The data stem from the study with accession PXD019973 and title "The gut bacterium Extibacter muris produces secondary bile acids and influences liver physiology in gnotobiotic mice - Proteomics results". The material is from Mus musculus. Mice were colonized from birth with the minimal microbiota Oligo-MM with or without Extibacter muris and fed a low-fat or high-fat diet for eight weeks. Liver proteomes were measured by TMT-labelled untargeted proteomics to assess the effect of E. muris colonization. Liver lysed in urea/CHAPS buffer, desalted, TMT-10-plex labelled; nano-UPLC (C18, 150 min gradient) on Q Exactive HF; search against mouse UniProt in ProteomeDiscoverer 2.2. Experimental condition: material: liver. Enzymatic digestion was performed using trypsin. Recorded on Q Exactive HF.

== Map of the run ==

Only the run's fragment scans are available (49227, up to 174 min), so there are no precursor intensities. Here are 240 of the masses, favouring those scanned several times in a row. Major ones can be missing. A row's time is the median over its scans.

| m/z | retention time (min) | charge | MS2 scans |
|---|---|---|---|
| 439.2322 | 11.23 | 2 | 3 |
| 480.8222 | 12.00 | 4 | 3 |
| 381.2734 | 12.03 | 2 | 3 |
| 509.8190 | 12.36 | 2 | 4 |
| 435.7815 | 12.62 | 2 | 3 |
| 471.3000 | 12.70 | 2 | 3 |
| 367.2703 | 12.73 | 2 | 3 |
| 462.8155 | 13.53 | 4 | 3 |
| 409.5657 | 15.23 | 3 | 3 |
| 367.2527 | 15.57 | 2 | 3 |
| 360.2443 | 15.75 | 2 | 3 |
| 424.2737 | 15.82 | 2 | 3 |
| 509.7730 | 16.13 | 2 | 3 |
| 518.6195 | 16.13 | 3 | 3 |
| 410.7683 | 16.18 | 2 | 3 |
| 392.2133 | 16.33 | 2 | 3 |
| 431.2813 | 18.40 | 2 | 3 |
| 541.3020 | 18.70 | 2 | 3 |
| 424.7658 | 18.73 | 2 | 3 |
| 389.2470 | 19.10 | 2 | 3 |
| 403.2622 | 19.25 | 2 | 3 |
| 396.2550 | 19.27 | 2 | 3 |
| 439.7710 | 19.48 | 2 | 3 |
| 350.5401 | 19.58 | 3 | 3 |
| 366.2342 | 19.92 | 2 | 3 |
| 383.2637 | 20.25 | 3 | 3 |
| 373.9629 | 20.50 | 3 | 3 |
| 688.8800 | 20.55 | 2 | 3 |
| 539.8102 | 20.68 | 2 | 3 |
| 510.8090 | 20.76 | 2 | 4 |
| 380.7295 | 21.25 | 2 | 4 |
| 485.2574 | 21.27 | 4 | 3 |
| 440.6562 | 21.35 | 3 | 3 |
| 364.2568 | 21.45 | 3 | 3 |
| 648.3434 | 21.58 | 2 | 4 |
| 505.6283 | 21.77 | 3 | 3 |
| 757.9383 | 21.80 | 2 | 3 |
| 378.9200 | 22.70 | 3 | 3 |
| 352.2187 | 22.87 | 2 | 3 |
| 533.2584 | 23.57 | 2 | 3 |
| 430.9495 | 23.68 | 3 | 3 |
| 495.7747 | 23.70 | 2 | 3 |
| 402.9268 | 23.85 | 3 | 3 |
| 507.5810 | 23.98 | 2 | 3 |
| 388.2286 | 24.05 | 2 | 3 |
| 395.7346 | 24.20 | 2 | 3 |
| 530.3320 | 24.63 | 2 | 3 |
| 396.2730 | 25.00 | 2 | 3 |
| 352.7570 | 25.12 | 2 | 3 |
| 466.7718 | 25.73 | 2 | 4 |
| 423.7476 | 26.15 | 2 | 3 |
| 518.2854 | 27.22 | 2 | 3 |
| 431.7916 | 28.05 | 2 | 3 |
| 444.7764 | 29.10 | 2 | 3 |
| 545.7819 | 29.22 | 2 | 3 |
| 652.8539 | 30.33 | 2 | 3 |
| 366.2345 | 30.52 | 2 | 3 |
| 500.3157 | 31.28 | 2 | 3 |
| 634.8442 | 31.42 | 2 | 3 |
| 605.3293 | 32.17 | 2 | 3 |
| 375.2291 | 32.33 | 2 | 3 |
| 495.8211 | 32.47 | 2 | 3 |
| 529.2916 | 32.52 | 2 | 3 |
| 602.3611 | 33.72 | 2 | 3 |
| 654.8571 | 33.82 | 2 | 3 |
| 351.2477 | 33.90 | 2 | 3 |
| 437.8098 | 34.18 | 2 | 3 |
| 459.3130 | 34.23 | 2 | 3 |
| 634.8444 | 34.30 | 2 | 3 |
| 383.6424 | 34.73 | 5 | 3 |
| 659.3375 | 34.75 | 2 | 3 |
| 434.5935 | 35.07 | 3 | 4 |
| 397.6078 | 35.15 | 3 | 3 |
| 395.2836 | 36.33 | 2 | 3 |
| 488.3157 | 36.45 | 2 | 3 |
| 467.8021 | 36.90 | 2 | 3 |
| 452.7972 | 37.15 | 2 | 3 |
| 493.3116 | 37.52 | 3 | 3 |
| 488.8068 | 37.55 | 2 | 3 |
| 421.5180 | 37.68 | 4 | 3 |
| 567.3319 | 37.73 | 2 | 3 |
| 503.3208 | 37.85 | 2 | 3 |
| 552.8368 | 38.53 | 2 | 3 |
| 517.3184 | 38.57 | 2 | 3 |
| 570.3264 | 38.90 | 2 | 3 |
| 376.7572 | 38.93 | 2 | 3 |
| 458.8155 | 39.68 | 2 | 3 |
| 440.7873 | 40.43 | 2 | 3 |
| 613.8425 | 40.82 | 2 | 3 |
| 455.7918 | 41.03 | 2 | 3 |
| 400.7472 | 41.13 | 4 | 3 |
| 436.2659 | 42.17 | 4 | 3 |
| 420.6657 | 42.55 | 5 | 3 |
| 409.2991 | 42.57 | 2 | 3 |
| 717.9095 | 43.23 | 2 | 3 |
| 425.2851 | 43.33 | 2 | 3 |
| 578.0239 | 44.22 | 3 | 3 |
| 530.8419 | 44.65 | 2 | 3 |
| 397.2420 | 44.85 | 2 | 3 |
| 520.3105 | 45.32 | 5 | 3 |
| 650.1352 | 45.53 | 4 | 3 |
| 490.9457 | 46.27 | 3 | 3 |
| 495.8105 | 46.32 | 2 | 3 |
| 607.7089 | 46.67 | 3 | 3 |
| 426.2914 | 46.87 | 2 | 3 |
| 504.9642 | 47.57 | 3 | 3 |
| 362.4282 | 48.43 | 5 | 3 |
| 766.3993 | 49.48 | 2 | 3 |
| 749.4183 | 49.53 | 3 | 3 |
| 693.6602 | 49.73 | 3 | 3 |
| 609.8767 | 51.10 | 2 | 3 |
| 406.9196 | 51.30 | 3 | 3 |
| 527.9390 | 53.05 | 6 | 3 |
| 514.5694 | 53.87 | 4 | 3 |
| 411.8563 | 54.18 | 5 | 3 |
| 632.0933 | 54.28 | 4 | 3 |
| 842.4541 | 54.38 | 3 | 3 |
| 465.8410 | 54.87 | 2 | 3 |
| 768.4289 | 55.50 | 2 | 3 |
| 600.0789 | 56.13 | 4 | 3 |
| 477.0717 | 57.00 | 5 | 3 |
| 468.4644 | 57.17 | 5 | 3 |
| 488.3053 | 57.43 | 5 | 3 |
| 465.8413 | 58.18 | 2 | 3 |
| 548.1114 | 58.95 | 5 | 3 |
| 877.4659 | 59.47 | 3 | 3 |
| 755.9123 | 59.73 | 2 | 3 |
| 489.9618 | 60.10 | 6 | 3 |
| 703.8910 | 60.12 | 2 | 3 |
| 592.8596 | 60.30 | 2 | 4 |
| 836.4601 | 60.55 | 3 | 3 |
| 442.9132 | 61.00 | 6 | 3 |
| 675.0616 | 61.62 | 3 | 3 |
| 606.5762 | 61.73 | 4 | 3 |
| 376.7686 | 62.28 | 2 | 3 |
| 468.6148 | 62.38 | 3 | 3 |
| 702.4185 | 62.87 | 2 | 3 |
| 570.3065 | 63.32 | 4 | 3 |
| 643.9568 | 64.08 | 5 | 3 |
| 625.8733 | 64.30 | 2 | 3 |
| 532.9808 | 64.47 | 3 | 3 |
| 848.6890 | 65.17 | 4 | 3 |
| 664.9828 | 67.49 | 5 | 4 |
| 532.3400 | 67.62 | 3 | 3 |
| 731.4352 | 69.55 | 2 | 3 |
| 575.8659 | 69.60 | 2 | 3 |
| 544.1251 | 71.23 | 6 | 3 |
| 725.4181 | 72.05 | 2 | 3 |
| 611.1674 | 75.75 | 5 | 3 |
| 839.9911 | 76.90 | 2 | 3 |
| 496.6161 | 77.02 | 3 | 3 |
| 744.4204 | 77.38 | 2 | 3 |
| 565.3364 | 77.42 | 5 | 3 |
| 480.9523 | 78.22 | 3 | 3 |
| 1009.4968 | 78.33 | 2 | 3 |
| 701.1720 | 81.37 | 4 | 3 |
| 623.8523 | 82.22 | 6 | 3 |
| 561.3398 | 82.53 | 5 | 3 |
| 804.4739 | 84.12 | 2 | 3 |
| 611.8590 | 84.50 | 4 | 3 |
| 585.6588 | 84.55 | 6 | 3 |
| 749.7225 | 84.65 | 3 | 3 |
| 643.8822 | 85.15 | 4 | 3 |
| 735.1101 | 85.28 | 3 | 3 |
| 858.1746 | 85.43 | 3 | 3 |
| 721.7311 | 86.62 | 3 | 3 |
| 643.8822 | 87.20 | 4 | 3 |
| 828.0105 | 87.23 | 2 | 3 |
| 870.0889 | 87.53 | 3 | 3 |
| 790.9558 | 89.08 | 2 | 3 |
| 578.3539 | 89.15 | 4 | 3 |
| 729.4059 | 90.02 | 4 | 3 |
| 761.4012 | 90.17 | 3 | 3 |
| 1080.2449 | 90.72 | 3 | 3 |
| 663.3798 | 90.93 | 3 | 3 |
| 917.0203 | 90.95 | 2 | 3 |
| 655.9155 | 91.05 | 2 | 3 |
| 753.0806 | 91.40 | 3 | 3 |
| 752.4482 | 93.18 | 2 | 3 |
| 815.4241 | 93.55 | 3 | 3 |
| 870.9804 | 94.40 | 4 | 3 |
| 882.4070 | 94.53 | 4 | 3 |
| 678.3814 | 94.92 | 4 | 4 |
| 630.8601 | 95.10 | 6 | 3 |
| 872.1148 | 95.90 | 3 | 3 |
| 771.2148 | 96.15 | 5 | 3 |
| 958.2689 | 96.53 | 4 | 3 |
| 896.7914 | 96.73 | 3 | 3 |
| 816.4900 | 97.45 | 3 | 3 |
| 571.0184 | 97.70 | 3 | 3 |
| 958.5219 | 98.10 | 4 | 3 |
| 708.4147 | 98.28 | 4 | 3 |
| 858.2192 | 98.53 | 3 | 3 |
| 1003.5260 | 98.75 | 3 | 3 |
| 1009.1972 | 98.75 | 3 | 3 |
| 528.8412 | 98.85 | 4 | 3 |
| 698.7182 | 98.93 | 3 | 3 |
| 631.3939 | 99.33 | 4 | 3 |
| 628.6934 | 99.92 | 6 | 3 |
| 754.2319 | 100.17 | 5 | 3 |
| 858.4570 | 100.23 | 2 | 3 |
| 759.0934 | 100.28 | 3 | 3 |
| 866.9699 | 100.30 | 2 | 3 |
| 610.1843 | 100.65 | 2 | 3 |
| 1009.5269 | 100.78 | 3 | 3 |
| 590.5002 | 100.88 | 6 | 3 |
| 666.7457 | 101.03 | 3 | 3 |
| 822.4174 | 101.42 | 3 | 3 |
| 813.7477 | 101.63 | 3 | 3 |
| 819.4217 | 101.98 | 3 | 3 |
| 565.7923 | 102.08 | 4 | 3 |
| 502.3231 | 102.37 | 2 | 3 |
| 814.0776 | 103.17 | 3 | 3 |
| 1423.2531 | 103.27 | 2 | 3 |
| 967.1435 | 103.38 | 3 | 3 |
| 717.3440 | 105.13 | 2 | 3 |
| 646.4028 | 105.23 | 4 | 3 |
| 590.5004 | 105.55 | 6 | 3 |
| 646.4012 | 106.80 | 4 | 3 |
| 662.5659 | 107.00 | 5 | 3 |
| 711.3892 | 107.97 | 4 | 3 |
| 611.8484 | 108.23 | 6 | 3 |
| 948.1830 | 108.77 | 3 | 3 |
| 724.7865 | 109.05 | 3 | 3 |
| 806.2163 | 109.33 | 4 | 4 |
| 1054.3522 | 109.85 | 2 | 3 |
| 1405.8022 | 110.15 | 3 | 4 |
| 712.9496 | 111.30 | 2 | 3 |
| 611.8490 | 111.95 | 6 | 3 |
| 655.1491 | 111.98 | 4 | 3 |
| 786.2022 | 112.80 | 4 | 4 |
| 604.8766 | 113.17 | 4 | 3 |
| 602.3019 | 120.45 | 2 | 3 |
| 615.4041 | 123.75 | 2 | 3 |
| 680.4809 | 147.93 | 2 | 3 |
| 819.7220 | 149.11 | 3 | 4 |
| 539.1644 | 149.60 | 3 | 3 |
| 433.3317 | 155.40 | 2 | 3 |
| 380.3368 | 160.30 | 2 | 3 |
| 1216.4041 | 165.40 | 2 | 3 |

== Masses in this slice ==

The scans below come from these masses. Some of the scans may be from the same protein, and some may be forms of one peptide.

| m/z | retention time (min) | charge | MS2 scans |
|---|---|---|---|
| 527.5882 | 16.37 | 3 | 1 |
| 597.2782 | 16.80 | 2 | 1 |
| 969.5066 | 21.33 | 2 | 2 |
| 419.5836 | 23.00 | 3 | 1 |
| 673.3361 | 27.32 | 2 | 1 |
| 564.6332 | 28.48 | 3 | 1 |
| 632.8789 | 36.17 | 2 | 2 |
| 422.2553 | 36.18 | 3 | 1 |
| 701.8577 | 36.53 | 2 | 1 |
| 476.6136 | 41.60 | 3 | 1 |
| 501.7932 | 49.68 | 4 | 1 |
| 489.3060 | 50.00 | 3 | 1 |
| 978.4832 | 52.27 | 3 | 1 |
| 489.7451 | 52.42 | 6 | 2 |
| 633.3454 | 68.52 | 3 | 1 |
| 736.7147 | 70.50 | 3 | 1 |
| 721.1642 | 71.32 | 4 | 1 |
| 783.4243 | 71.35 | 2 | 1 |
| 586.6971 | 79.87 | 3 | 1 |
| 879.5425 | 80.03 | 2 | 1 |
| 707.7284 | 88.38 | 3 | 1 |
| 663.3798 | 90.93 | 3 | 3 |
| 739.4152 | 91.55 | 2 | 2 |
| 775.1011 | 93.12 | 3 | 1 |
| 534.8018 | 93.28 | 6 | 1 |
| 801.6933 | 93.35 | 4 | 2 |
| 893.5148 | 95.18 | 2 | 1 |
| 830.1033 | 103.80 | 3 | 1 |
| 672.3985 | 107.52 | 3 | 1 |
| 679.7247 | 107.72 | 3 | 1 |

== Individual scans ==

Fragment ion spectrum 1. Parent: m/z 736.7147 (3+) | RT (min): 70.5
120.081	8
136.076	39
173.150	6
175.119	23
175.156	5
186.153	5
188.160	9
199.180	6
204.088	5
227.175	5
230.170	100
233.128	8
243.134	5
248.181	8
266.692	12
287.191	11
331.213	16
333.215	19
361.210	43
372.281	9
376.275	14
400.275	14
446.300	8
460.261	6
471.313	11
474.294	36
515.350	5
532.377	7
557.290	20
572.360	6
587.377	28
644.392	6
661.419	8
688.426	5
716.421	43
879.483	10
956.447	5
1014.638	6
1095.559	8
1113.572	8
Proposed sequence: [TMT6plex]-MLLEYTDSSYDEK[TMT6plex]R
Posterior probability: 99%
Protein: Glutathione S-transferase Mu 1 (Gstm1, P10649)
Assignments: 175.119 y1+; 532.377 y2+; 266.692 y2++; 661.419 y3+; 331.213 y3++; 1113.572 y7+; 557.290 y7++; 361.210 b1+; 474.294 b2+; 587.377 b3+; 716.421 b4+; 879.483 b5+; 1095.559 b7+; 515.350 y2-NH3+; 644.392 y3-NH3+; 333.215 a1+; 446.300 a2+; 688.426 a4+; 199.180 int LL-CO; 227.175 int LL; 243.134 int LE; 136.076 imm Y; 230.170 cleaved tag

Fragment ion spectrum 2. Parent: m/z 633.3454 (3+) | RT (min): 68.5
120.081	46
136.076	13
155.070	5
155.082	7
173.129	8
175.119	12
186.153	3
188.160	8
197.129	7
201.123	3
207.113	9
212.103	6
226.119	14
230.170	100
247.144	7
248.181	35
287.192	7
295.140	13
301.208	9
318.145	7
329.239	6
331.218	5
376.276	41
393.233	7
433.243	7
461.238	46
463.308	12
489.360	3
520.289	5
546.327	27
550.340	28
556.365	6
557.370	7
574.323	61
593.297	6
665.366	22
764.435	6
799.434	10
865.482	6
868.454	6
Proposed sequence: [TMT6plex]-AC[Carbamidomethyl]IPQSFTVDSSK[TMT6plex]
Posterior probability: 90%
Protein: Filamin-B (Flnb, Q80X90)
Assignments: 376.276 y1+; 463.308 y2+; 550.340 y3+; 665.366 y4+; 764.435 y5+; 865.482 y6+; 433.243 y6++; 301.208 b1+; 461.238 b2+; 574.323 b3+; 799.434 b5+; 868.454 b6-H2O+; 546.327 a3+; 173.129 int TV-CO; 201.123 int TV; 226.119 int PQ; 120.081 imm F; 230.170 cleaved tag

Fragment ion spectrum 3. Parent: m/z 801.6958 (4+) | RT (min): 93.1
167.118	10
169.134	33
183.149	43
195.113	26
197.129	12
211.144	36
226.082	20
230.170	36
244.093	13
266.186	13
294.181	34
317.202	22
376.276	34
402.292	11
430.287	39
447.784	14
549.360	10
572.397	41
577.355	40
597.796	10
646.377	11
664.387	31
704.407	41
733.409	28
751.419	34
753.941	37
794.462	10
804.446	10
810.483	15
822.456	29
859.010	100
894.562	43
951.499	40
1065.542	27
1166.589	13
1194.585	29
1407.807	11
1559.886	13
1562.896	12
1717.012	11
Proposed sequence: [TMT6plex]-SLFSSAENEPPVPLVGNWRPPQPVK[TMT6plex]
Posterior probability: 99%
Protein: Carbonic anhydrase 3 (Ca3, P16015)
Assignments: 376.276 y1+; 572.397 y3+; 894.562 y6+; 447.784 y6++; 1407.807 y10+; 704.407 y10++; 753.941 y11++; 810.483 y12++; 1717.012 y13+; 859.010 y13++; 317.202 b1+; 430.287 b2+; 577.355 b3+; 664.387 b4+; 751.419 b5+; 822.456 b6+; 951.499 b7+; 1065.542 b8+; 1194.585 b9+; 646.377 b4-H2O+; 733.409 b5-H2O+; 804.446 b6-H2O+; 402.292 a2+; 549.360 a3+; 794.462 a6+; 1166.589 a9+; 167.118 int PP-CO; 169.134 int PV-CO; 183.149 int PL-CO; 195.113 int PP; 197.129 int PV; 211.144 int PL; 226.082 int EN-H2O; 244.093 int EN; 294.181 int PPV; 230.170 cleaved tag

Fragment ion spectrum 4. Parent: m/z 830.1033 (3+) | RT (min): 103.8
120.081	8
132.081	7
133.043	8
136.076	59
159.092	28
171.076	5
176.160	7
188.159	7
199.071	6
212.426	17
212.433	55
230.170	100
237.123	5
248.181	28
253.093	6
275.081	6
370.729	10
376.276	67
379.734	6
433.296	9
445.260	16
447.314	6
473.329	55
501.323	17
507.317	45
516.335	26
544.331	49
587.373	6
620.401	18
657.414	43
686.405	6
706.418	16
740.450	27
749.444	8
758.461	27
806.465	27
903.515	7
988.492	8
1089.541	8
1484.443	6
Proposed sequence: [TMT6plex]-TGGVLTYC[Carbamidomethyl]NLTSWGELMK[TMT6plex]
Posterior probability: 99%
Protein: Guanidinoacetate N-methyltransferase (Gamt, O35969)
Assignments: 376.276 y1+; 507.317 y2+; 620.401 y3+; 749.444 y4+; 806.465 y5+; 445.260 b3+; 544.331 b4+; 657.414 b5+; 758.461 b6+; 740.450 b6-H2O+; 903.515 b7-H2O+; 516.335 a4+; 275.081 int C[Carbamidomethyl]N; 133.043 imm C(cam); 136.076 imm Y; 159.092 imm W; 230.170 cleaved tag

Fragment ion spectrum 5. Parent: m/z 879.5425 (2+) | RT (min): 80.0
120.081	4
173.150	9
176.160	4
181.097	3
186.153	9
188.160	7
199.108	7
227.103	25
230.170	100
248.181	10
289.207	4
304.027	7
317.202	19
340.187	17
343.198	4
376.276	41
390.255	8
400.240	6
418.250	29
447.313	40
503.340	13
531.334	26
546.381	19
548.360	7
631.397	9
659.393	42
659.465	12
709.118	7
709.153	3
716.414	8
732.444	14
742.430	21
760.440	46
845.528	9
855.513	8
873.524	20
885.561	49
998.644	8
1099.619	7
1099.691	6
Proposed sequence: [TMT6plex]-STLQTLPEIVAK[TMT6plex]
Posterior probability: 99%
Protein: Mitochondrial proton/calcium exchanger protein (Letm1, Q9Z2I0)
Assignments: 376.276 y1+; 447.313 y2+; 546.381 y3+; 659.465 y4+; 885.561 y6+; 998.644 y7+; 1099.691 y8+; 317.202 b1+; 418.250 b2+; 531.334 b3+; 659.393 b4+; 760.440 b5+; 873.524 b6+; 1099.619 b8+; 400.240 b2-H2O+; 742.430 b5-H2O+; 855.513 b6-H2O+; 289.207 a1+; 390.255 a2+; 503.340 a3+; 631.397 a4+; 732.444 a5+; 845.528 a6+; 199.108 int PE-CO; 227.103 int PE; 340.187 int LPE; 343.198 int TLQ; 230.170 cleaved tag

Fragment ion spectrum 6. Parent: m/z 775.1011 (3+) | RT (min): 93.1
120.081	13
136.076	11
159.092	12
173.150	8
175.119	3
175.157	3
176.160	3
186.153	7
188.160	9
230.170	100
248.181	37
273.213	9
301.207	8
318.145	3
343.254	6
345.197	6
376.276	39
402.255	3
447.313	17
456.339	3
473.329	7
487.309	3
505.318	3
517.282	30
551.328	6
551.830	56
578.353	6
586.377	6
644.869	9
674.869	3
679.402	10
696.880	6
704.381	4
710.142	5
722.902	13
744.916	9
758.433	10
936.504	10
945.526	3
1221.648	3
Proposed sequence: [TMT6plex]-ATDLK[TMT6plex]DWVQETMAK[TMT6plex]
Posterior probability: 99%
Protein: Haptoglobin (Hp, Q61646)
Assignments: 376.276 y1+; 447.313 y2+; 578.353 y3+; 679.402 y4+; 936.504 y6+; 1221.648 y8+; 301.207 b1+; 402.255 b2+; 517.282 b3+; 551.830 b6++; 644.869 b7++; 758.433 b9++; 273.213 a1+; 586.377 int DLK[TMT6plex]; 159.092 imm W; 230.170 cleaved tag

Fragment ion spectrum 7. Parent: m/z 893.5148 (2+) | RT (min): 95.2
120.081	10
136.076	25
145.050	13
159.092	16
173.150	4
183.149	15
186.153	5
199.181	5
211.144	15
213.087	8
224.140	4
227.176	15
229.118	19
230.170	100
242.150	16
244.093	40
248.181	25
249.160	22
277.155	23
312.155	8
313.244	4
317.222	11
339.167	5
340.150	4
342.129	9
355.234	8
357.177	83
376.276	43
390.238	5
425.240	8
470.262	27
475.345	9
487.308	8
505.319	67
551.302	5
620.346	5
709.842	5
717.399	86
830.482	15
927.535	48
Proposed sequence: LDQLIYIPLPDEK[TMT6plex]
Posterior probability: 99%
Protein: Transitional endoplasmic reticulum ATPase (Vcp, Q01853)
Assignments: 376.276 y1+; 505.319 y2+; 620.346 y3+; 717.399 y4+; 830.482 y5+; 927.535 y6+; 229.118 b2+; 357.177 b3+; 470.262 b4+; 487.308 y2-H2O+; 339.167 b3-H2O+; 340.150 b3-NH3+; 183.149 int IP-CO; 199.181 int LI-CO; 211.144 int IP; 213.087 int PD; 227.176 int LI; 242.150 int QL; 244.093 int DQ; 249.160 int IY-CO; 277.155 int IY; 342.129 int PDE; 355.234 int QLI; 390.238 int LIY; 136.076 imm Y; 230.170 cleaved tag

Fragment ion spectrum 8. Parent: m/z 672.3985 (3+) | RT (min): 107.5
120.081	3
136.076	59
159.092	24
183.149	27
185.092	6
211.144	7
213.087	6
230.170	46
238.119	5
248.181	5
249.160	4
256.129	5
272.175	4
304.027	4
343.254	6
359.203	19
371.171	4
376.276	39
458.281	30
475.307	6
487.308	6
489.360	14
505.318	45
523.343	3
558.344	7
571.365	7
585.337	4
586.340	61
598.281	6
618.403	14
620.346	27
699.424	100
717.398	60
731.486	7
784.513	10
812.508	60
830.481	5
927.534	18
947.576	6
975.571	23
Compared with scan 7, the neutral mass is about 229.16 Da heavier. The peaks in common include scan 7's y1+, y2+, y3+, y4+, y5+ and y6+. Shifted by that mass: that scan's b2+ to 458.281, b3+ to 586.340, b4+ to 699.424.
Proposed sequence: [TMT6plex]-LDQLIYIPLPDEK[TMT6plex]
Posterior probability: 99%
Protein: Transitional endoplasmic reticulum ATPase (Vcp, Q01853)
Assignments: 376.276 y1+; 505.318 y2+; 620.346 y3+; 717.398 y4+; 359.203 y4++; 830.481 y5+; 927.534 y6+; 343.254 b1+; 458.281 b2+; 586.340 b3+; 699.424 b4+; 812.508 b5+; 975.571 b6+; 487.308 y2-H2O+; 558.344 a3+; 784.513 a5+; 947.576 a6+; 183.149 int IP-CO; 185.092 int PD-CO; 211.144 int IP; 213.087 int PD; 136.076 imm Y; 230.170 cleaved tag

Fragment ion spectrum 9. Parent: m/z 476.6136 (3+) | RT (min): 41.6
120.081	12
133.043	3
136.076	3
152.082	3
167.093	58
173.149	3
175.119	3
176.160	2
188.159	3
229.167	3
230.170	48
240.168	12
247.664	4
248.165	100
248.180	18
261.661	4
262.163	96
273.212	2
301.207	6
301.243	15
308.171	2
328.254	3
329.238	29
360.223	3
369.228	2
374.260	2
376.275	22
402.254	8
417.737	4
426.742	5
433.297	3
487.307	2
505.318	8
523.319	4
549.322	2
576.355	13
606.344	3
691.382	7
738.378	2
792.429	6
Proposed sequence: [TMT6plex]-GHVELSEAK[TMT6plex]
Posterior probability: 45%
Also possible: [TMT6plex]-GHVELSAEK[TMT6plex] (prob. 20%)
Two adjacent residues could be the other way round.
Protein: Zinc finger CCCH-type antiviral protein 1-like (Zc3hav1l, Q8BFR1), if the peptide is right
Assignments, assuming the first: 376.275 y1+; 576.355 y3+; 523.319 b3+; 262.163 b3++; 426.742 b6++; 417.737 b6-H2O++; 230.170 cleaved tag

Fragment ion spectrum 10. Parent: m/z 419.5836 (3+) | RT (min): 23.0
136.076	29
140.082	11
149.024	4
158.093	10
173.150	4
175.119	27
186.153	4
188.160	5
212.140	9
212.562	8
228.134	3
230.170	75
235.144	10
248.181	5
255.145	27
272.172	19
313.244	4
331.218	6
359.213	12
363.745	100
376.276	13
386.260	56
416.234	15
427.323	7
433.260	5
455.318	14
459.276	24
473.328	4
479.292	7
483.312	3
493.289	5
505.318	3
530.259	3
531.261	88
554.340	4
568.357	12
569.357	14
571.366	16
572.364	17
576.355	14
Proposed sequence: [TMT6plex]-EGDPK[TMT6plex]PR
Posterior probability: 99%
Protein: LRP chaperone MESD (Mesd, Q9ERE7)
Assignments: 175.119 y1+; 272.172 y2+; 363.745 y4++; 359.213 b1+; 416.234 b2+; 531.261 b3+; 493.289 b5++; 158.093 y1-NH3+; 255.145 y2-NH3+; 331.218 a1+; 427.323 int PK[TMT6plex]-CO; 455.318 int PK[TMT6plex]; 230.170 cleaved tag

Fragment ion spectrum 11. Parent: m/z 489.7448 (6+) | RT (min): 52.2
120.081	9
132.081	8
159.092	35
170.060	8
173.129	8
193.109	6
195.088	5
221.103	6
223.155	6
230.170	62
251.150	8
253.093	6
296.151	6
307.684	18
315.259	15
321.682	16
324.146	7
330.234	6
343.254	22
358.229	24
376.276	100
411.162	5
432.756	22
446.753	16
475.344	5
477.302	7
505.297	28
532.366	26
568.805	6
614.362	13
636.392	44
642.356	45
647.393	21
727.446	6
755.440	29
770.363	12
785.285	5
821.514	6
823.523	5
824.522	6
Proposed sequence: [TMT6plex]-QFHLHWGSSDDHGSEHTVDGVK[TMT6plex]
Posterior probability: 90%
Protein: Carbonic anhydrase 3 (Ca3, P16015)
Assignments: 376.276 y1+; 475.344 y2+; 532.366 y3+; 647.393 y4+; 358.229 b1+; 505.297 b2+; 642.356 b3+; 321.682 b3++; 755.440 b4+; 446.753 b5++; 770.363 b11++; 330.234 a1+; 477.302 a2+; 614.362 a3+; 727.446 a4+; 195.088 int HG; 223.155 int HL-CO; 251.150 int HL; 253.093 int DH; 296.151 int HW-CO; 324.146 int HW; 411.162 int HGSE; 120.081 imm F; 159.092 imm W; 230.170 cleaved tag

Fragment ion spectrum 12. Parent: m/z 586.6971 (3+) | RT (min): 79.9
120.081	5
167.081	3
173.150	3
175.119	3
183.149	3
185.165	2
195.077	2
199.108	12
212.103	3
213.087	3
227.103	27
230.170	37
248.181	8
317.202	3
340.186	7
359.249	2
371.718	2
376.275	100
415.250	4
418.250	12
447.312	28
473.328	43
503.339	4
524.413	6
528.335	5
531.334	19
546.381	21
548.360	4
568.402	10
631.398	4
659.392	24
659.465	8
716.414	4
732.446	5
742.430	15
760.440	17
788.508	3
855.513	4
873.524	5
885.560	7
Same neutral mass as scan 5, at another charge and at about the same time. Recurring here: scan 5's b4+, b5+, b6+, y1+, y2+, y3+, y4+ and y6+.
Proposed sequence: [TMT6plex]-STLQTLPEIVAK[TMT6plex]
Posterior probability: 99%
Protein: Mitochondrial proton/calcium exchanger protein (Letm1, Q9Z2I0)
Assignments: 376.275 y1+; 447.312 y2+; 546.381 y3+; 659.465 y4+; 788.508 y5+; 885.560 y6+; 317.202 b1+; 418.250 b2+; 531.334 b3+; 659.392 b4+; 760.440 b5+; 873.524 b6+; 359.249 y1-NH3+; 742.430 b5-H2O+; 855.513 b6-H2O+; 503.339 a3+; 631.398 a4+; 732.446 a5+; 199.108 int PE-CO; 227.103 int PE; 340.186 int LPE; 230.170 cleaved tag

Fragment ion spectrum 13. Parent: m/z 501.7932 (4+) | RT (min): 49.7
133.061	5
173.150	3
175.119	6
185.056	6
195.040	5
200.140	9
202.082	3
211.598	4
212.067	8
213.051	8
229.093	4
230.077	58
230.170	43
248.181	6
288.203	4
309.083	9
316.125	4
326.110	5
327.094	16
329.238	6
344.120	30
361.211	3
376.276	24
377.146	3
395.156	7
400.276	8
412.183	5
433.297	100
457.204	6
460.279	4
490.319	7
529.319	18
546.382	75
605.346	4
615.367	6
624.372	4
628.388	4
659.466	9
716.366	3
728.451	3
Proposed sequence: [TMT6plex]-VAEVEGEK[TMT6plex]VDNK[TMT6plex]
Posterior probability: 90%
Protein: Mitochondrial proton/calcium exchanger protein (Letm1, Q9Z2I0)
Assignments: 376.276 y1+; 490.319 y2+; 605.346 y3+; 624.372 y7++; 329.238 b1+; 400.276 b2+; 529.319 b3+; 628.388 b4+; 615.367 y7-H2O++; 230.170 cleaved tag

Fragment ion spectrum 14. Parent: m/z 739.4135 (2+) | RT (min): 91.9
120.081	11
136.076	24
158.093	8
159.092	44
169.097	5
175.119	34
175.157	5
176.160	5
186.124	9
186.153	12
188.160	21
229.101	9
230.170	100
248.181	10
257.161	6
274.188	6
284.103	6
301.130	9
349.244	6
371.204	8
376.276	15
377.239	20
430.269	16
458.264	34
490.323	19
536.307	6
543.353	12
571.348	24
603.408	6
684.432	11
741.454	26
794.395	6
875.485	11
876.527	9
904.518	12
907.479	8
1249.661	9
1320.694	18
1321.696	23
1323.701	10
Proposed sequence: [TMT6plex]-PMILGYWNVR
Posterior probability: 99%
Protein: Glutathione S-transferase Mu 1 (Gstm1, P10649)
Assignments: 175.119 y1+; 274.188 y2+; 794.395 y6+; 907.479 y7+; 458.264 b2+; 571.348 b3+; 684.432 b4+; 741.454 b5+; 904.518 b6+; 158.093 y1-NH3+; 257.161 y2-NH3+; 371.204 y3-NH3+; 430.269 a2+; 543.353 a3+; 876.527 a6+; 301.130 int WN; 136.076 imm Y; 159.092 imm W; 230.170 cleaved tag

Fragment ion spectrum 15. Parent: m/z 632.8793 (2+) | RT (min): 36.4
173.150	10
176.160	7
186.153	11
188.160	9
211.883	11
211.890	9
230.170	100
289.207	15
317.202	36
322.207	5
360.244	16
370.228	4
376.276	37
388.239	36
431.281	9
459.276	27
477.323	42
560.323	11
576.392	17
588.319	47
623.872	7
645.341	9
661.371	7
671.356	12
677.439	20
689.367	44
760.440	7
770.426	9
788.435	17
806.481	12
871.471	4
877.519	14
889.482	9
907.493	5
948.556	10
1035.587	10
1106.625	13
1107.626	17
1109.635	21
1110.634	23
Proposed sequence: [TMT6plex]-SAAETVTK[TMT6plex]
Posterior probability: 99%
Protein: 10 kDa heat shock protein, mitochondrial (Hspe1, Q64433)
Assignments: 376.276 y1+; 477.323 y2+; 576.392 y3+; 677.439 y4+; 806.481 y5+; 877.519 y6+; 948.556 y7+; 317.202 b1+; 388.239 b2+; 459.276 b3+; 588.319 b4+; 689.367 b5+; 788.435 b6+; 889.482 b7+; 370.228 b2-H2O+; 671.356 b5-H2O+; 770.426 b6-H2O+; 871.471 b7-H2O+; 289.207 a1+; 360.244 a2+; 431.281 a3+; 560.323 a4+; 661.371 a5+; 760.440 a6+; 623.872 p-H2O++; 230.170 cleaved tag

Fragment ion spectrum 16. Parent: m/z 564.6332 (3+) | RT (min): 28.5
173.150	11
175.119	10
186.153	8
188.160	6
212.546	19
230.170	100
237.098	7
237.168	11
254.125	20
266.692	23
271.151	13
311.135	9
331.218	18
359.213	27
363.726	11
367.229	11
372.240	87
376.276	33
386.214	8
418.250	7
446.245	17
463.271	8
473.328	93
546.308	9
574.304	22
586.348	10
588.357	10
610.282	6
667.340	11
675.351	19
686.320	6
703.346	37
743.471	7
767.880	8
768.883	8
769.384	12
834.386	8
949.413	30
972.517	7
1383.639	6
Proposed sequence: [TMT6plex]-ESQEMDNRPK[TMT6plex]
Posterior probability: 99%
Protein: Adaptin ear-binding coat-associated protein 1 (Necap1, Q9CR95)
Assignments: 376.276 y1+; 473.328 y2+; 237.168 y2++; 743.471 y4+; 372.240 y4++; 667.340 y9++; 359.213 b1+; 446.245 b2+; 574.304 b3+; 703.346 b4+; 834.386 b5+; 949.413 b6+; 610.282 b8++; 363.726 y4-NH3++; 972.517 y6-NH3+; 686.320 b4-NH3+; 331.218 a1+; 418.250 a2+; 546.308 a3+; 675.351 a4+; 271.151 int NR; 230.170 cleaved tag

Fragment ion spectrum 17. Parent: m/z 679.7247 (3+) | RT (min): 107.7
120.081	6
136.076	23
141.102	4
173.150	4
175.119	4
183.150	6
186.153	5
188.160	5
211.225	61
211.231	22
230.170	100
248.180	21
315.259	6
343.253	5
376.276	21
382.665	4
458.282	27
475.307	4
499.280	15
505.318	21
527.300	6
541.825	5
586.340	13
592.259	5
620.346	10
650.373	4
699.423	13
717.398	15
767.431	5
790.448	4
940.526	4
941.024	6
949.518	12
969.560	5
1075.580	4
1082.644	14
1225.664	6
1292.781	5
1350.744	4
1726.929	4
Proposed sequence: none found

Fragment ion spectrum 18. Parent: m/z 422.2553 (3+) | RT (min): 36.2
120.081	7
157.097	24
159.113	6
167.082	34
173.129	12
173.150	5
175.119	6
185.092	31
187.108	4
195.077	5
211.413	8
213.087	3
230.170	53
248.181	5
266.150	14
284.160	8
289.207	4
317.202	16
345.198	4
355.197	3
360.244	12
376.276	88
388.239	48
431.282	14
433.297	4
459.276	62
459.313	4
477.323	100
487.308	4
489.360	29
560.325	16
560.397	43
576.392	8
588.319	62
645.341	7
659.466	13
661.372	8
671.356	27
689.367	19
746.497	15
Same neutral mass as scan 15, in a different charge state and at about the same time. Shared peaks include that scan's b1+, b2+, b3+, b4+, b5+, y1+, y2+ and y3+.
Proposed sequence: [TMT6plex]-SAAETVTK[TMT6plex]
Posterior probability: 99%
Protein: 10 kDa heat shock protein, mitochondrial (Hspe1, Q64433)
Assignments: 376.276 y1+; 477.323 y2+; 576.392 y3+; 317.202 b1+; 388.239 b2+; 459.276 b3+; 588.319 b4+; 689.367 b5+; 459.313 y2-H2O+; 671.356 b5-H2O+; 289.207 a1+; 360.244 a2+; 431.282 a3+; 560.325 a4+; 661.372 a5+; 230.170 cleaved tag

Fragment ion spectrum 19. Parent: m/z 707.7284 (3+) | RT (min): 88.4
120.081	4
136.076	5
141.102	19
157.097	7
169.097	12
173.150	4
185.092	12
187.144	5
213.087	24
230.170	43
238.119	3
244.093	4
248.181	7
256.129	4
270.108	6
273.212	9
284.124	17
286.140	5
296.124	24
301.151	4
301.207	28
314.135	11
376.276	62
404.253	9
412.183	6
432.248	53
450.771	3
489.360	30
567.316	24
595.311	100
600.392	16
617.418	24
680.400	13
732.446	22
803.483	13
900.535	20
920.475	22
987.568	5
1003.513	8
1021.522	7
Proposed sequence: [TMT6plex]-AMYLPDTLSPADQLK[TMT6plex]
Posterior probability: 99%
Protein: Mitochondrial proton/calcium exchanger protein (Letm1, Q9Z2I0)
Assignments: 376.276 y1+; 489.360 y2+; 617.418 y3+; 732.446 y4+; 803.483 y5+; 900.535 y6+; 450.771 y6++; 987.568 y7+; 301.207 b1+; 432.248 b2+; 595.311 b3+; 920.475 b6+; 1021.522 b7+; 600.392 y3-NH3+; 1003.513 b7-H2O+; 273.212 a1+; 404.253 a2+; 567.316 a3+; 141.102 int PA-CO; 157.097 int SP-CO; 169.097 int PA; 185.092 int SP; 213.087 int PD; 238.119 int SPA-H2O; 244.093 int DQ; 256.129 int SPA; 284.124 int PAD; 296.124 int PDT-H2O; 314.135 int PDT; 412.183 int PADQ; 136.076 imm Y; 230.170 cleaved tag

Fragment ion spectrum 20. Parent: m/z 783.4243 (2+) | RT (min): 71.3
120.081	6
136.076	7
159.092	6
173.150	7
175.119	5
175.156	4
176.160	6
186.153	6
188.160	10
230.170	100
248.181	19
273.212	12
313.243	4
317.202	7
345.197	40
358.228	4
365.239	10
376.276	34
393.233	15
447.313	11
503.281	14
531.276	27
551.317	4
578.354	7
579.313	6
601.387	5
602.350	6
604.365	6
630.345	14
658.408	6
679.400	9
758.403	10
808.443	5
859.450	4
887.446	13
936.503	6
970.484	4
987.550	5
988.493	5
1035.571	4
Against scan 6, the neutral mass is about 757.45 Da lighter. Shared peaks include that scan's y1+, y2+, y3+, y4+ and y6+.
Proposed sequence: [TMT6plex]-DWVQETMAK[TMT6plex]
Posterior probability: 99%
Protein: Haptoglobin (Hp, Q61646)
Assignments: 376.276 y1+; 447.313 y2+; 578.354 y3+; 679.400 y4+; 808.443 y5+; 936.503 y6+; 1035.571 y7+; 345.197 b1+; 531.276 b2+; 630.345 b3+; 758.403 b4+; 887.446 b5+; 988.493 b6+; 970.484 b6-H2O+; 317.202 a1+; 503.281 a2+; 602.350 a3+; 859.450 a5+; 159.092 imm W; 230.170 cleaved tag

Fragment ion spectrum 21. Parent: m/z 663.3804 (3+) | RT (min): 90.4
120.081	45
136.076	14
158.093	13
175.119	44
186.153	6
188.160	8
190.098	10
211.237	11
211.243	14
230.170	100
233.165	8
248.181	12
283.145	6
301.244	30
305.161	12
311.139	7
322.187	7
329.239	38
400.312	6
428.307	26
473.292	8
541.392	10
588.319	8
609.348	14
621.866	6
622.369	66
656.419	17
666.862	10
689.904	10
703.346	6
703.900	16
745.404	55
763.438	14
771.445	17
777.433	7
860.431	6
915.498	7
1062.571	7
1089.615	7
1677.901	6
Proposed sequence: [TMT6plex]-VVLDDK[TMT6plex]DYFLFR
Posterior probability: 99%
Protein: 10 kDa heat shock protein, mitochondrial (Hspe1, Q64433)
Assignments: 175.119 y1+; 322.187 y2+; 745.404 y5+; 860.431 y6+; 609.348 y7++; 666.862 y8++; 329.239 b1+; 428.307 b2+; 541.392 b3+; 656.419 b4+; 771.445 b5+; 622.369 b7++; 703.900 b8++; 777.433 b9++; 158.093 y1-NH3+; 305.161 y2-NH3+; 301.244 a1+; 400.312 a2+; 283.145 int YF-CO; 311.139 int YF; 473.292 int DK[TMT6plex]; 588.319 int DDK[TMT6plex]; 703.346 int DDK[TMT6plex]D; 120.081 imm F; 136.076 imm Y; 230.170 cleaved tag

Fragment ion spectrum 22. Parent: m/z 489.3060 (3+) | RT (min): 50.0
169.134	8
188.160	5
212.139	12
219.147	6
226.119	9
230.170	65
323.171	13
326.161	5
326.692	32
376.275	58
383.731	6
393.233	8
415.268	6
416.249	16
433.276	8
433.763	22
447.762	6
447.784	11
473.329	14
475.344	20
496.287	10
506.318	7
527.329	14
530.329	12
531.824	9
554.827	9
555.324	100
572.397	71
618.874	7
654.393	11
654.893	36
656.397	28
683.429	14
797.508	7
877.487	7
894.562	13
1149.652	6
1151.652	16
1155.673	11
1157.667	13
Compared with scan 3, this peptide measures about 1737.86 Da lighter. The peaks in common include scan 3's y1+, y3+, y6+ and y6++.
Proposed sequence: [TMT6plex]-WRPPQPVK[TMT6plex]
Posterior probability: 99%
Protein: Carbonic anhydrase 3 (Ca3, P16015)
Assignments: 376.275 y1+; 475.344 y2+; 572.397 y3+; 797.508 y5+; 894.562 y6+; 447.784 y6++; 416.249 b1+; 383.731 b4++; 447.762 b5++; 496.287 b6++; 683.429 y4-NH3+; 555.324 b2-NH3+; 326.692 b3-NH3++; 877.487 b5-NH3+; 226.119 int PQ; 323.171 int PPQ; 230.170 cleaved tag

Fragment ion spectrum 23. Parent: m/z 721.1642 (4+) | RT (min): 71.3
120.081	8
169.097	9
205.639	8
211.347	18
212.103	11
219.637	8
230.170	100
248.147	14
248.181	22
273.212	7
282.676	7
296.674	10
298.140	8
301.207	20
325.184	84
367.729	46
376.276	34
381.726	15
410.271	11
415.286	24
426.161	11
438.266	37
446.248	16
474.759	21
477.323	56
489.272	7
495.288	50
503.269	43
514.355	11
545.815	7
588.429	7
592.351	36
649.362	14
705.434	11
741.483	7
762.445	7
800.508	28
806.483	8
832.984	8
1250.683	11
Proposed sequence: [TMT6plex]-AHGPGLEGGLVGK[TMT6plex]PAEFTIDTK[TMT6plex]
Posterior probability: 99%
Protein: Filamin-B (Flnb, Q80X90)
Assignments: 376.276 y1+; 477.323 y2+; 705.434 y4+; 806.483 y5+; 1250.683 y9+; 832.984 y11++; 301.207 b1+; 438.266 b2+; 219.637 b2++; 495.288 b3+; 248.147 b3++; 296.674 b4++; 649.362 b5+; 325.184 b5++; 762.445 b6+; 381.726 b6++; 446.248 b7++; 474.759 b8++; 503.269 b9++; 273.212 a1+; 410.271 a2+; 169.097 int PA; 212.103 int GPG; 298.140 int PAE; 415.286 int GK[TMT6plex]; 514.355 int VGK[TMT6plex]; 120.081 imm F; 230.170 cleaved tag

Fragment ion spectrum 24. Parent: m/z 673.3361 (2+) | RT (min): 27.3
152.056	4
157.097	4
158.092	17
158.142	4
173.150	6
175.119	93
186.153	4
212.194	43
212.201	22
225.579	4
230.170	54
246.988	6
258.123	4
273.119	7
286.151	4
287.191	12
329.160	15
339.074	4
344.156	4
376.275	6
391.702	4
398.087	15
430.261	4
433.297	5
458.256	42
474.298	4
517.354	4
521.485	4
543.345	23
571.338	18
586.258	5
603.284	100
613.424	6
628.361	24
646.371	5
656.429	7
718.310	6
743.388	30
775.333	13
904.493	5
Proposed sequence: [TMT6plex]-GGNIGDGGGAADR
Posterior probability: 99%
Protein: Transitional endoplasmic reticulum ATPase (Vcp, Q01853)
Assignments: 175.119 y1+; 603.284 y7+; 718.310 y8+; 775.333 y9+; 287.191 b1+; 458.256 b3+; 571.338 b4+; 628.361 b5+; 743.388 b6+; 158.092 y1-NH3+; 273.119 y2-NH3+; 344.156 y3-NH3+; 586.258 y7-NH3+; 430.261 a3+; 543.345 a4+; 230.170 cleaved tag

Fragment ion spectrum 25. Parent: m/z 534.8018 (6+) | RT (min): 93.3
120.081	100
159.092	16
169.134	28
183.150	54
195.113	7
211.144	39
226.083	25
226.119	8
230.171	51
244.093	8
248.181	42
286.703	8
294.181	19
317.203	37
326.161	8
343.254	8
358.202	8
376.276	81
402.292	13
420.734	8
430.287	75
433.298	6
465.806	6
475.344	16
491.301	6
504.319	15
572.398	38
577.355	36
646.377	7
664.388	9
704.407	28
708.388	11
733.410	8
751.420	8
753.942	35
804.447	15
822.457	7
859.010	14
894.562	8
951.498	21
Same neutral mass as scan 3, at another charge and at about the same time. Recurring here: scan 3's b6+, b7+, y1+, y3+, y6+, y10++, y11++ and y13++.
Proposed sequence: [TMT6plex]-SLFSSAENEPPVPLVGNWRPPQPVK[TMT6plex]
Posterior probability: 99%
Protein: Carbonic anhydrase 3 (Ca3, P16015)
Assignments: 376.276 y1+; 475.344 y2+; 572.398 y3+; 286.703 y3++; 894.562 y6+; 704.407 y10++; 753.942 y11++; 859.010 y13++; 317.203 b1+; 430.287 b2+; 577.355 b3+; 664.388 b4+; 751.420 b5+; 822.457 b6+; 951.498 b7+; 646.377 b4-H2O+; 733.410 b5-H2O+; 804.447 b6-H2O+; 402.292 a2+; 183.150 int PL-CO; 195.113 int PP; 211.144 int PL; 226.083 int EN-H2O; 226.119 int PQ; 244.093 int EN; 294.181 int PPV; 504.319 int PPVPL; 120.081 imm F; 159.092 imm W; 230.171 cleaved tag

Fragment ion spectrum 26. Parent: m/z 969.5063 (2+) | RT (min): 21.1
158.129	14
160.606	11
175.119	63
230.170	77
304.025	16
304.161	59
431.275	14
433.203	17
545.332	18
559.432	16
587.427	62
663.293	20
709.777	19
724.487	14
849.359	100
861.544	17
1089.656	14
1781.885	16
Proposed sequence: [TMT6plex]-K[TMT6plex]HHLDGETEEER
Posterior probability: 99%
Protein: Glutathione S-transferase Mu 1 (Gstm1, P10649)
Assignments: 175.119 y1+; 304.161 y2+; 433.203 y3+; 663.293 y5+; 849.359 y7+; 587.427 b1+; 724.487 b2+; 861.544 b3+; 1089.656 b5+; 559.432 a1+; 230.170 cleaved tag

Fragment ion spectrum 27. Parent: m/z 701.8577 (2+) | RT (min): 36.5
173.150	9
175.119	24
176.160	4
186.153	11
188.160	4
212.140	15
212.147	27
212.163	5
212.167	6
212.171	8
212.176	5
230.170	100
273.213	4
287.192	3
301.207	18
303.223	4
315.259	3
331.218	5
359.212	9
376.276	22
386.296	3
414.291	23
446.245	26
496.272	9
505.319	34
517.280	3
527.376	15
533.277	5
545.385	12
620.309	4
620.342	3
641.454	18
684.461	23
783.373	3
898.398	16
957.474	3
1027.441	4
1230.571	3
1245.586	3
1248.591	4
Proposed sequence: [TMT6plex]-TDSSYDEK[TMT6plex]
Posterior probability: 99%
Protein: Glutathione S-transferase Mu 1 (Gstm1, P10649)
Assignments: 376.276 y1+; 505.319 y2+; 620.342 y3+; 957.474 y6+; 331.218 b1+; 446.245 b2+; 533.277 b3+; 620.309 b4+; 783.373 b5+; 898.398 b6+; 1027.441 b7+; 303.223 a1+; 230.170 cleaved tag

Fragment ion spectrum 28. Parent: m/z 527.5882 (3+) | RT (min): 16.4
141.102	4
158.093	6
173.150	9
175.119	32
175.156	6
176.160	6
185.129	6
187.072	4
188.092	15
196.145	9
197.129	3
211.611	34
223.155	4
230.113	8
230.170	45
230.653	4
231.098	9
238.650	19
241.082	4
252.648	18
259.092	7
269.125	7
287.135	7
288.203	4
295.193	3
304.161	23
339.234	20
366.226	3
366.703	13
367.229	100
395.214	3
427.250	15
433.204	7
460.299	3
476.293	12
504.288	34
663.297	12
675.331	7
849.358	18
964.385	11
Against scan 26, the neutral mass is about 357.26 Da lighter. The peaks in common include that scan's y1+, y2+, y3+, y5+ and y7+. Moved by the same mass: that scan's b2+ to 367.229 (b1+ here), b3+ to 504.288 (b2+ here).
Proposed sequence: [TMT6plex]-HHLDGETEEER
Posterior probability: 99%
Protein: Glutathione S-transferase Mu 1 (Gstm1, P10649)
Assignments: 175.119 y1+; 304.161 y2+; 433.204 y3+; 663.297 y5+; 849.358 y7+; 964.385 y8+; 367.229 b1+; 504.288 b2+; 252.648 b2++; 366.703 b4++; 395.214 b5++; 158.093 y1-NH3+; 287.135 y2-NH3+; 339.234 a1+; 476.293 a2+; 187.072 int GE; 231.098 int ET; 241.082 int EE-H2O; 259.092 int EE; 230.170 cleaved tag

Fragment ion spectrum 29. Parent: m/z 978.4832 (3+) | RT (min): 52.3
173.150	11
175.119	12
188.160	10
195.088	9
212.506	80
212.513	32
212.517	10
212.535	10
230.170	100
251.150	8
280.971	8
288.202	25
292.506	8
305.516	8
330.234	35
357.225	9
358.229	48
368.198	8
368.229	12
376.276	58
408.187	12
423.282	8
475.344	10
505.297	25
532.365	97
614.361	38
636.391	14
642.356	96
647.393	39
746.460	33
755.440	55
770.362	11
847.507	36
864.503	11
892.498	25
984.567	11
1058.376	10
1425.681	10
Same neutral mass as scan 11, at another charge and at about the same time. Recurring here: that scan's b2+, b3+, b4+, b11++, y1+, y2+, y3+ and y4+.
Proposed sequence: [TMT6plex]-QFHLHWGSSDDHGSEHTVDGVK[TMT6plex]
Posterior probability: 99%
Protein: Carbonic anhydrase 3 (Ca3, P16015)
Assignments: 376.276 y1+; 475.344 y2+; 532.365 y3+; 647.393 y4+; 746.460 y5+; 847.507 y6+; 984.567 y7+; 358.229 b1+; 505.297 b2+; 642.356 b3+; 755.440 b4+; 892.498 b5+; 770.362 b11++; 330.234 a1+; 614.361 a3+; 864.503 a5+; 195.088 int HG; 251.150 int HL; 230.170 cleaved tag

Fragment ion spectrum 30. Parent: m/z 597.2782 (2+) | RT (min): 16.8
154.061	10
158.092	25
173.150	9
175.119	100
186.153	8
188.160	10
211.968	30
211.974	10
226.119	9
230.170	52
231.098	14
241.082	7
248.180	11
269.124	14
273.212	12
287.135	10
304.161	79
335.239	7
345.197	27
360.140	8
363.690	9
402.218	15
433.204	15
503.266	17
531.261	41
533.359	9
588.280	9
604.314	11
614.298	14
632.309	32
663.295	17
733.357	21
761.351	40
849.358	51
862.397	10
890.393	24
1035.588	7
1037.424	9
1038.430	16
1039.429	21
Relative to scan 28, the neutral mass is about 387.20 Da lighter. Shared peaks include that scan's y1+, y2+, y3+, y5+ and y7+.
Proposed sequence: [TMT6plex]-DGETEEER
Posterior probability: 99%
Protein: Glutathione S-transferase Mu 1 (Gstm1, P10649)
Assignments: 175.119 y1+; 304.161 y2+; 433.204 y3+; 663.295 y5+; 849.358 y7+; 345.197 b1+; 402.218 b2+; 531.261 b3+; 632.309 b4+; 761.351 b5+; 890.393 b6+; 158.092 y1-NH3+; 287.135 y2-NH3+; 614.298 b4-H2O+; 503.266 a3+; 604.314 a4+; 733.357 a5+; 862.397 a6+; 231.098 int ET; 360.140 int ETE; 230.170 cleaved tag

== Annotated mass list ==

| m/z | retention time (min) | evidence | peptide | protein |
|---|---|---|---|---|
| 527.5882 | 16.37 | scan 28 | [TMT6plex]-HHLDGETEEER | Gstm1 |
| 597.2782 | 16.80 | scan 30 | [TMT6plex]-DGETEEER | Gstm1 |
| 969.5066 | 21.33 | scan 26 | [TMT6plex]-K[TMT6plex]HHLDGETEEER | Gstm1 |
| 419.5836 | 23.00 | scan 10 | [TMT6plex]-EGDPK[TMT6plex]PR | Mesd |
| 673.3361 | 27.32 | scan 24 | [TMT6plex]-GGNIGDGGGAADR | Vcp |
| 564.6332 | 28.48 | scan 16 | [TMT6plex]-ESQEMDNRPK[TMT6plex] | Necap1 |
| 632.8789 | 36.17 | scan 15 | [TMT6plex]-SAAETVTK[TMT6plex] | Hspe1 |
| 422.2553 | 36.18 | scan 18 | [TMT6plex]-SAAETVTK[TMT6plex] | Hspe1 |
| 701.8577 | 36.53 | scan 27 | [TMT6plex]-TDSSYDEK[TMT6plex] | Gstm1 |
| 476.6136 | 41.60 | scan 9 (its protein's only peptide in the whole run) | [TMT6plex]-GHVELSEAK[TMT6plex] (only a guess) | Zc3hav1l, if the peptide is right (rests on one peptide) |
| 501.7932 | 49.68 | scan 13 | [TMT6plex]-VAEVEGEK[TMT6plex]VDNK[TMT6plex] | Letm1 |
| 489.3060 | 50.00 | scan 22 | [TMT6plex]-WRPPQPVK[TMT6plex] | Ca3 |
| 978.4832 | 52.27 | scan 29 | [TMT6plex]-QFHLHWGSSDDHGSEHTVDGVK[TMT6plex] | Ca3 |
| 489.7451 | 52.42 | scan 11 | [TMT6plex]-QFHLHWGSSDDHGSEHTVDGVK[TMT6plex] | Ca3 |
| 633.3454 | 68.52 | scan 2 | [TMT6plex]-AC[Carbamidomethyl]IPQSFTVDSSK[TMT6plex] | Flnb |
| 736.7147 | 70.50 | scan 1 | [TMT6plex]-MLLEYTDSSYDEK[TMT6plex]R | Gstm1 |
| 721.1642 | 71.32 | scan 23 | [TMT6plex]-AHGPGLEGGLVGK[TMT6plex]PAEFTIDTK[TMT6plex] | Flnb |
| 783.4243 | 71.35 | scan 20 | [TMT6plex]-DWVQETMAK[TMT6plex] | Hp |
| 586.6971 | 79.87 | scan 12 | [TMT6plex]-STLQTLPEIVAK[TMT6plex] | Letm1 |
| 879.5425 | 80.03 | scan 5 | [TMT6plex]-STLQTLPEIVAK[TMT6plex] | Letm1 |
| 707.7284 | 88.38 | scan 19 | [TMT6plex]-AMYLPDTLSPADQLK[TMT6plex] | Letm1 |
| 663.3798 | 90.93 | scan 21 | [TMT6plex]-VVLDDK[TMT6plex]DYFLFR | Hspe1 |
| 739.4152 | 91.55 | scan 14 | [TMT6plex]-PMILGYWNVR | Gstm1 |
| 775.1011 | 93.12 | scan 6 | [TMT6plex]-ATDLK[TMT6plex]DWVQETMAK[TMT6plex] | Hp |
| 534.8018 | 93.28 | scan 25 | [TMT6plex]-SLFSSAENEPPVPLVGNWRPPQPVK[TMT6plex] | Ca3 |
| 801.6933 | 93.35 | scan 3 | [TMT6plex]-SLFSSAENEPPVPLVGNWRPPQPVK[TMT6plex] | Ca3 |
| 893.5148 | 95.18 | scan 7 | LDQLIYIPLPDEK[TMT6plex] | Vcp |
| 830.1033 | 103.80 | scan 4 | [TMT6plex]-TGGVLTYC[Carbamidomethyl]NLTSWGELMK[TMT6plex] | Gamt |
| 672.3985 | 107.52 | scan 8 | [TMT6plex]-LDQLIYIPLPDEK[TMT6plex] | Vcp |
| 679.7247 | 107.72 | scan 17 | not assigned | - |

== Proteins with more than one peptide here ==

- Scans 1, 14, 26, 27, 28 and 30: 6 peptides of Glutathione S-transferase Mu 1 (Gstm1, P10649). These scans cover residues 2-11, 19-32 and 83-94 of its 218 residues.
- Scans 2 and 23: 2 peptides of Filamin-B (Flnb, Q80X90). These scans cover residues 1045-1066 and 1437-1449 of its 2602 residues.
- Scans 3, 11, 22, 25 and 29: 3 peptides of Carbonic anhydrase 3 (Ca3, P16015). These scans cover residues 92-113 and 227-251 of its 260 residues.
- Scans 5, 12, 13 and 19: 3 peptides of Mitochondrial proton/calcium exchanger protein (Letm1, Q9Z2I0). These scans cover residues 419-445 and 451-462 of its 738 residues.
- Scans 6 and 20: 2 peptides of Haptoglobin (Hp, Q61646). These scans cover residues 333-346 of its 347 residues.
- Scans 7, 8 and 24: 2 peptides of Transitional endoplasmic reticulum ATPase (Vcp, Q01853). These scans cover residues 587-599 and 639-651 of its 806 residues.
- Scans 15, 18 and 21: 2 peptides of 10 kDa heat shock protein, mitochondrial (Hspe1, Q64433). These scans cover residues 21-28 and 81-92 of its 102 residues.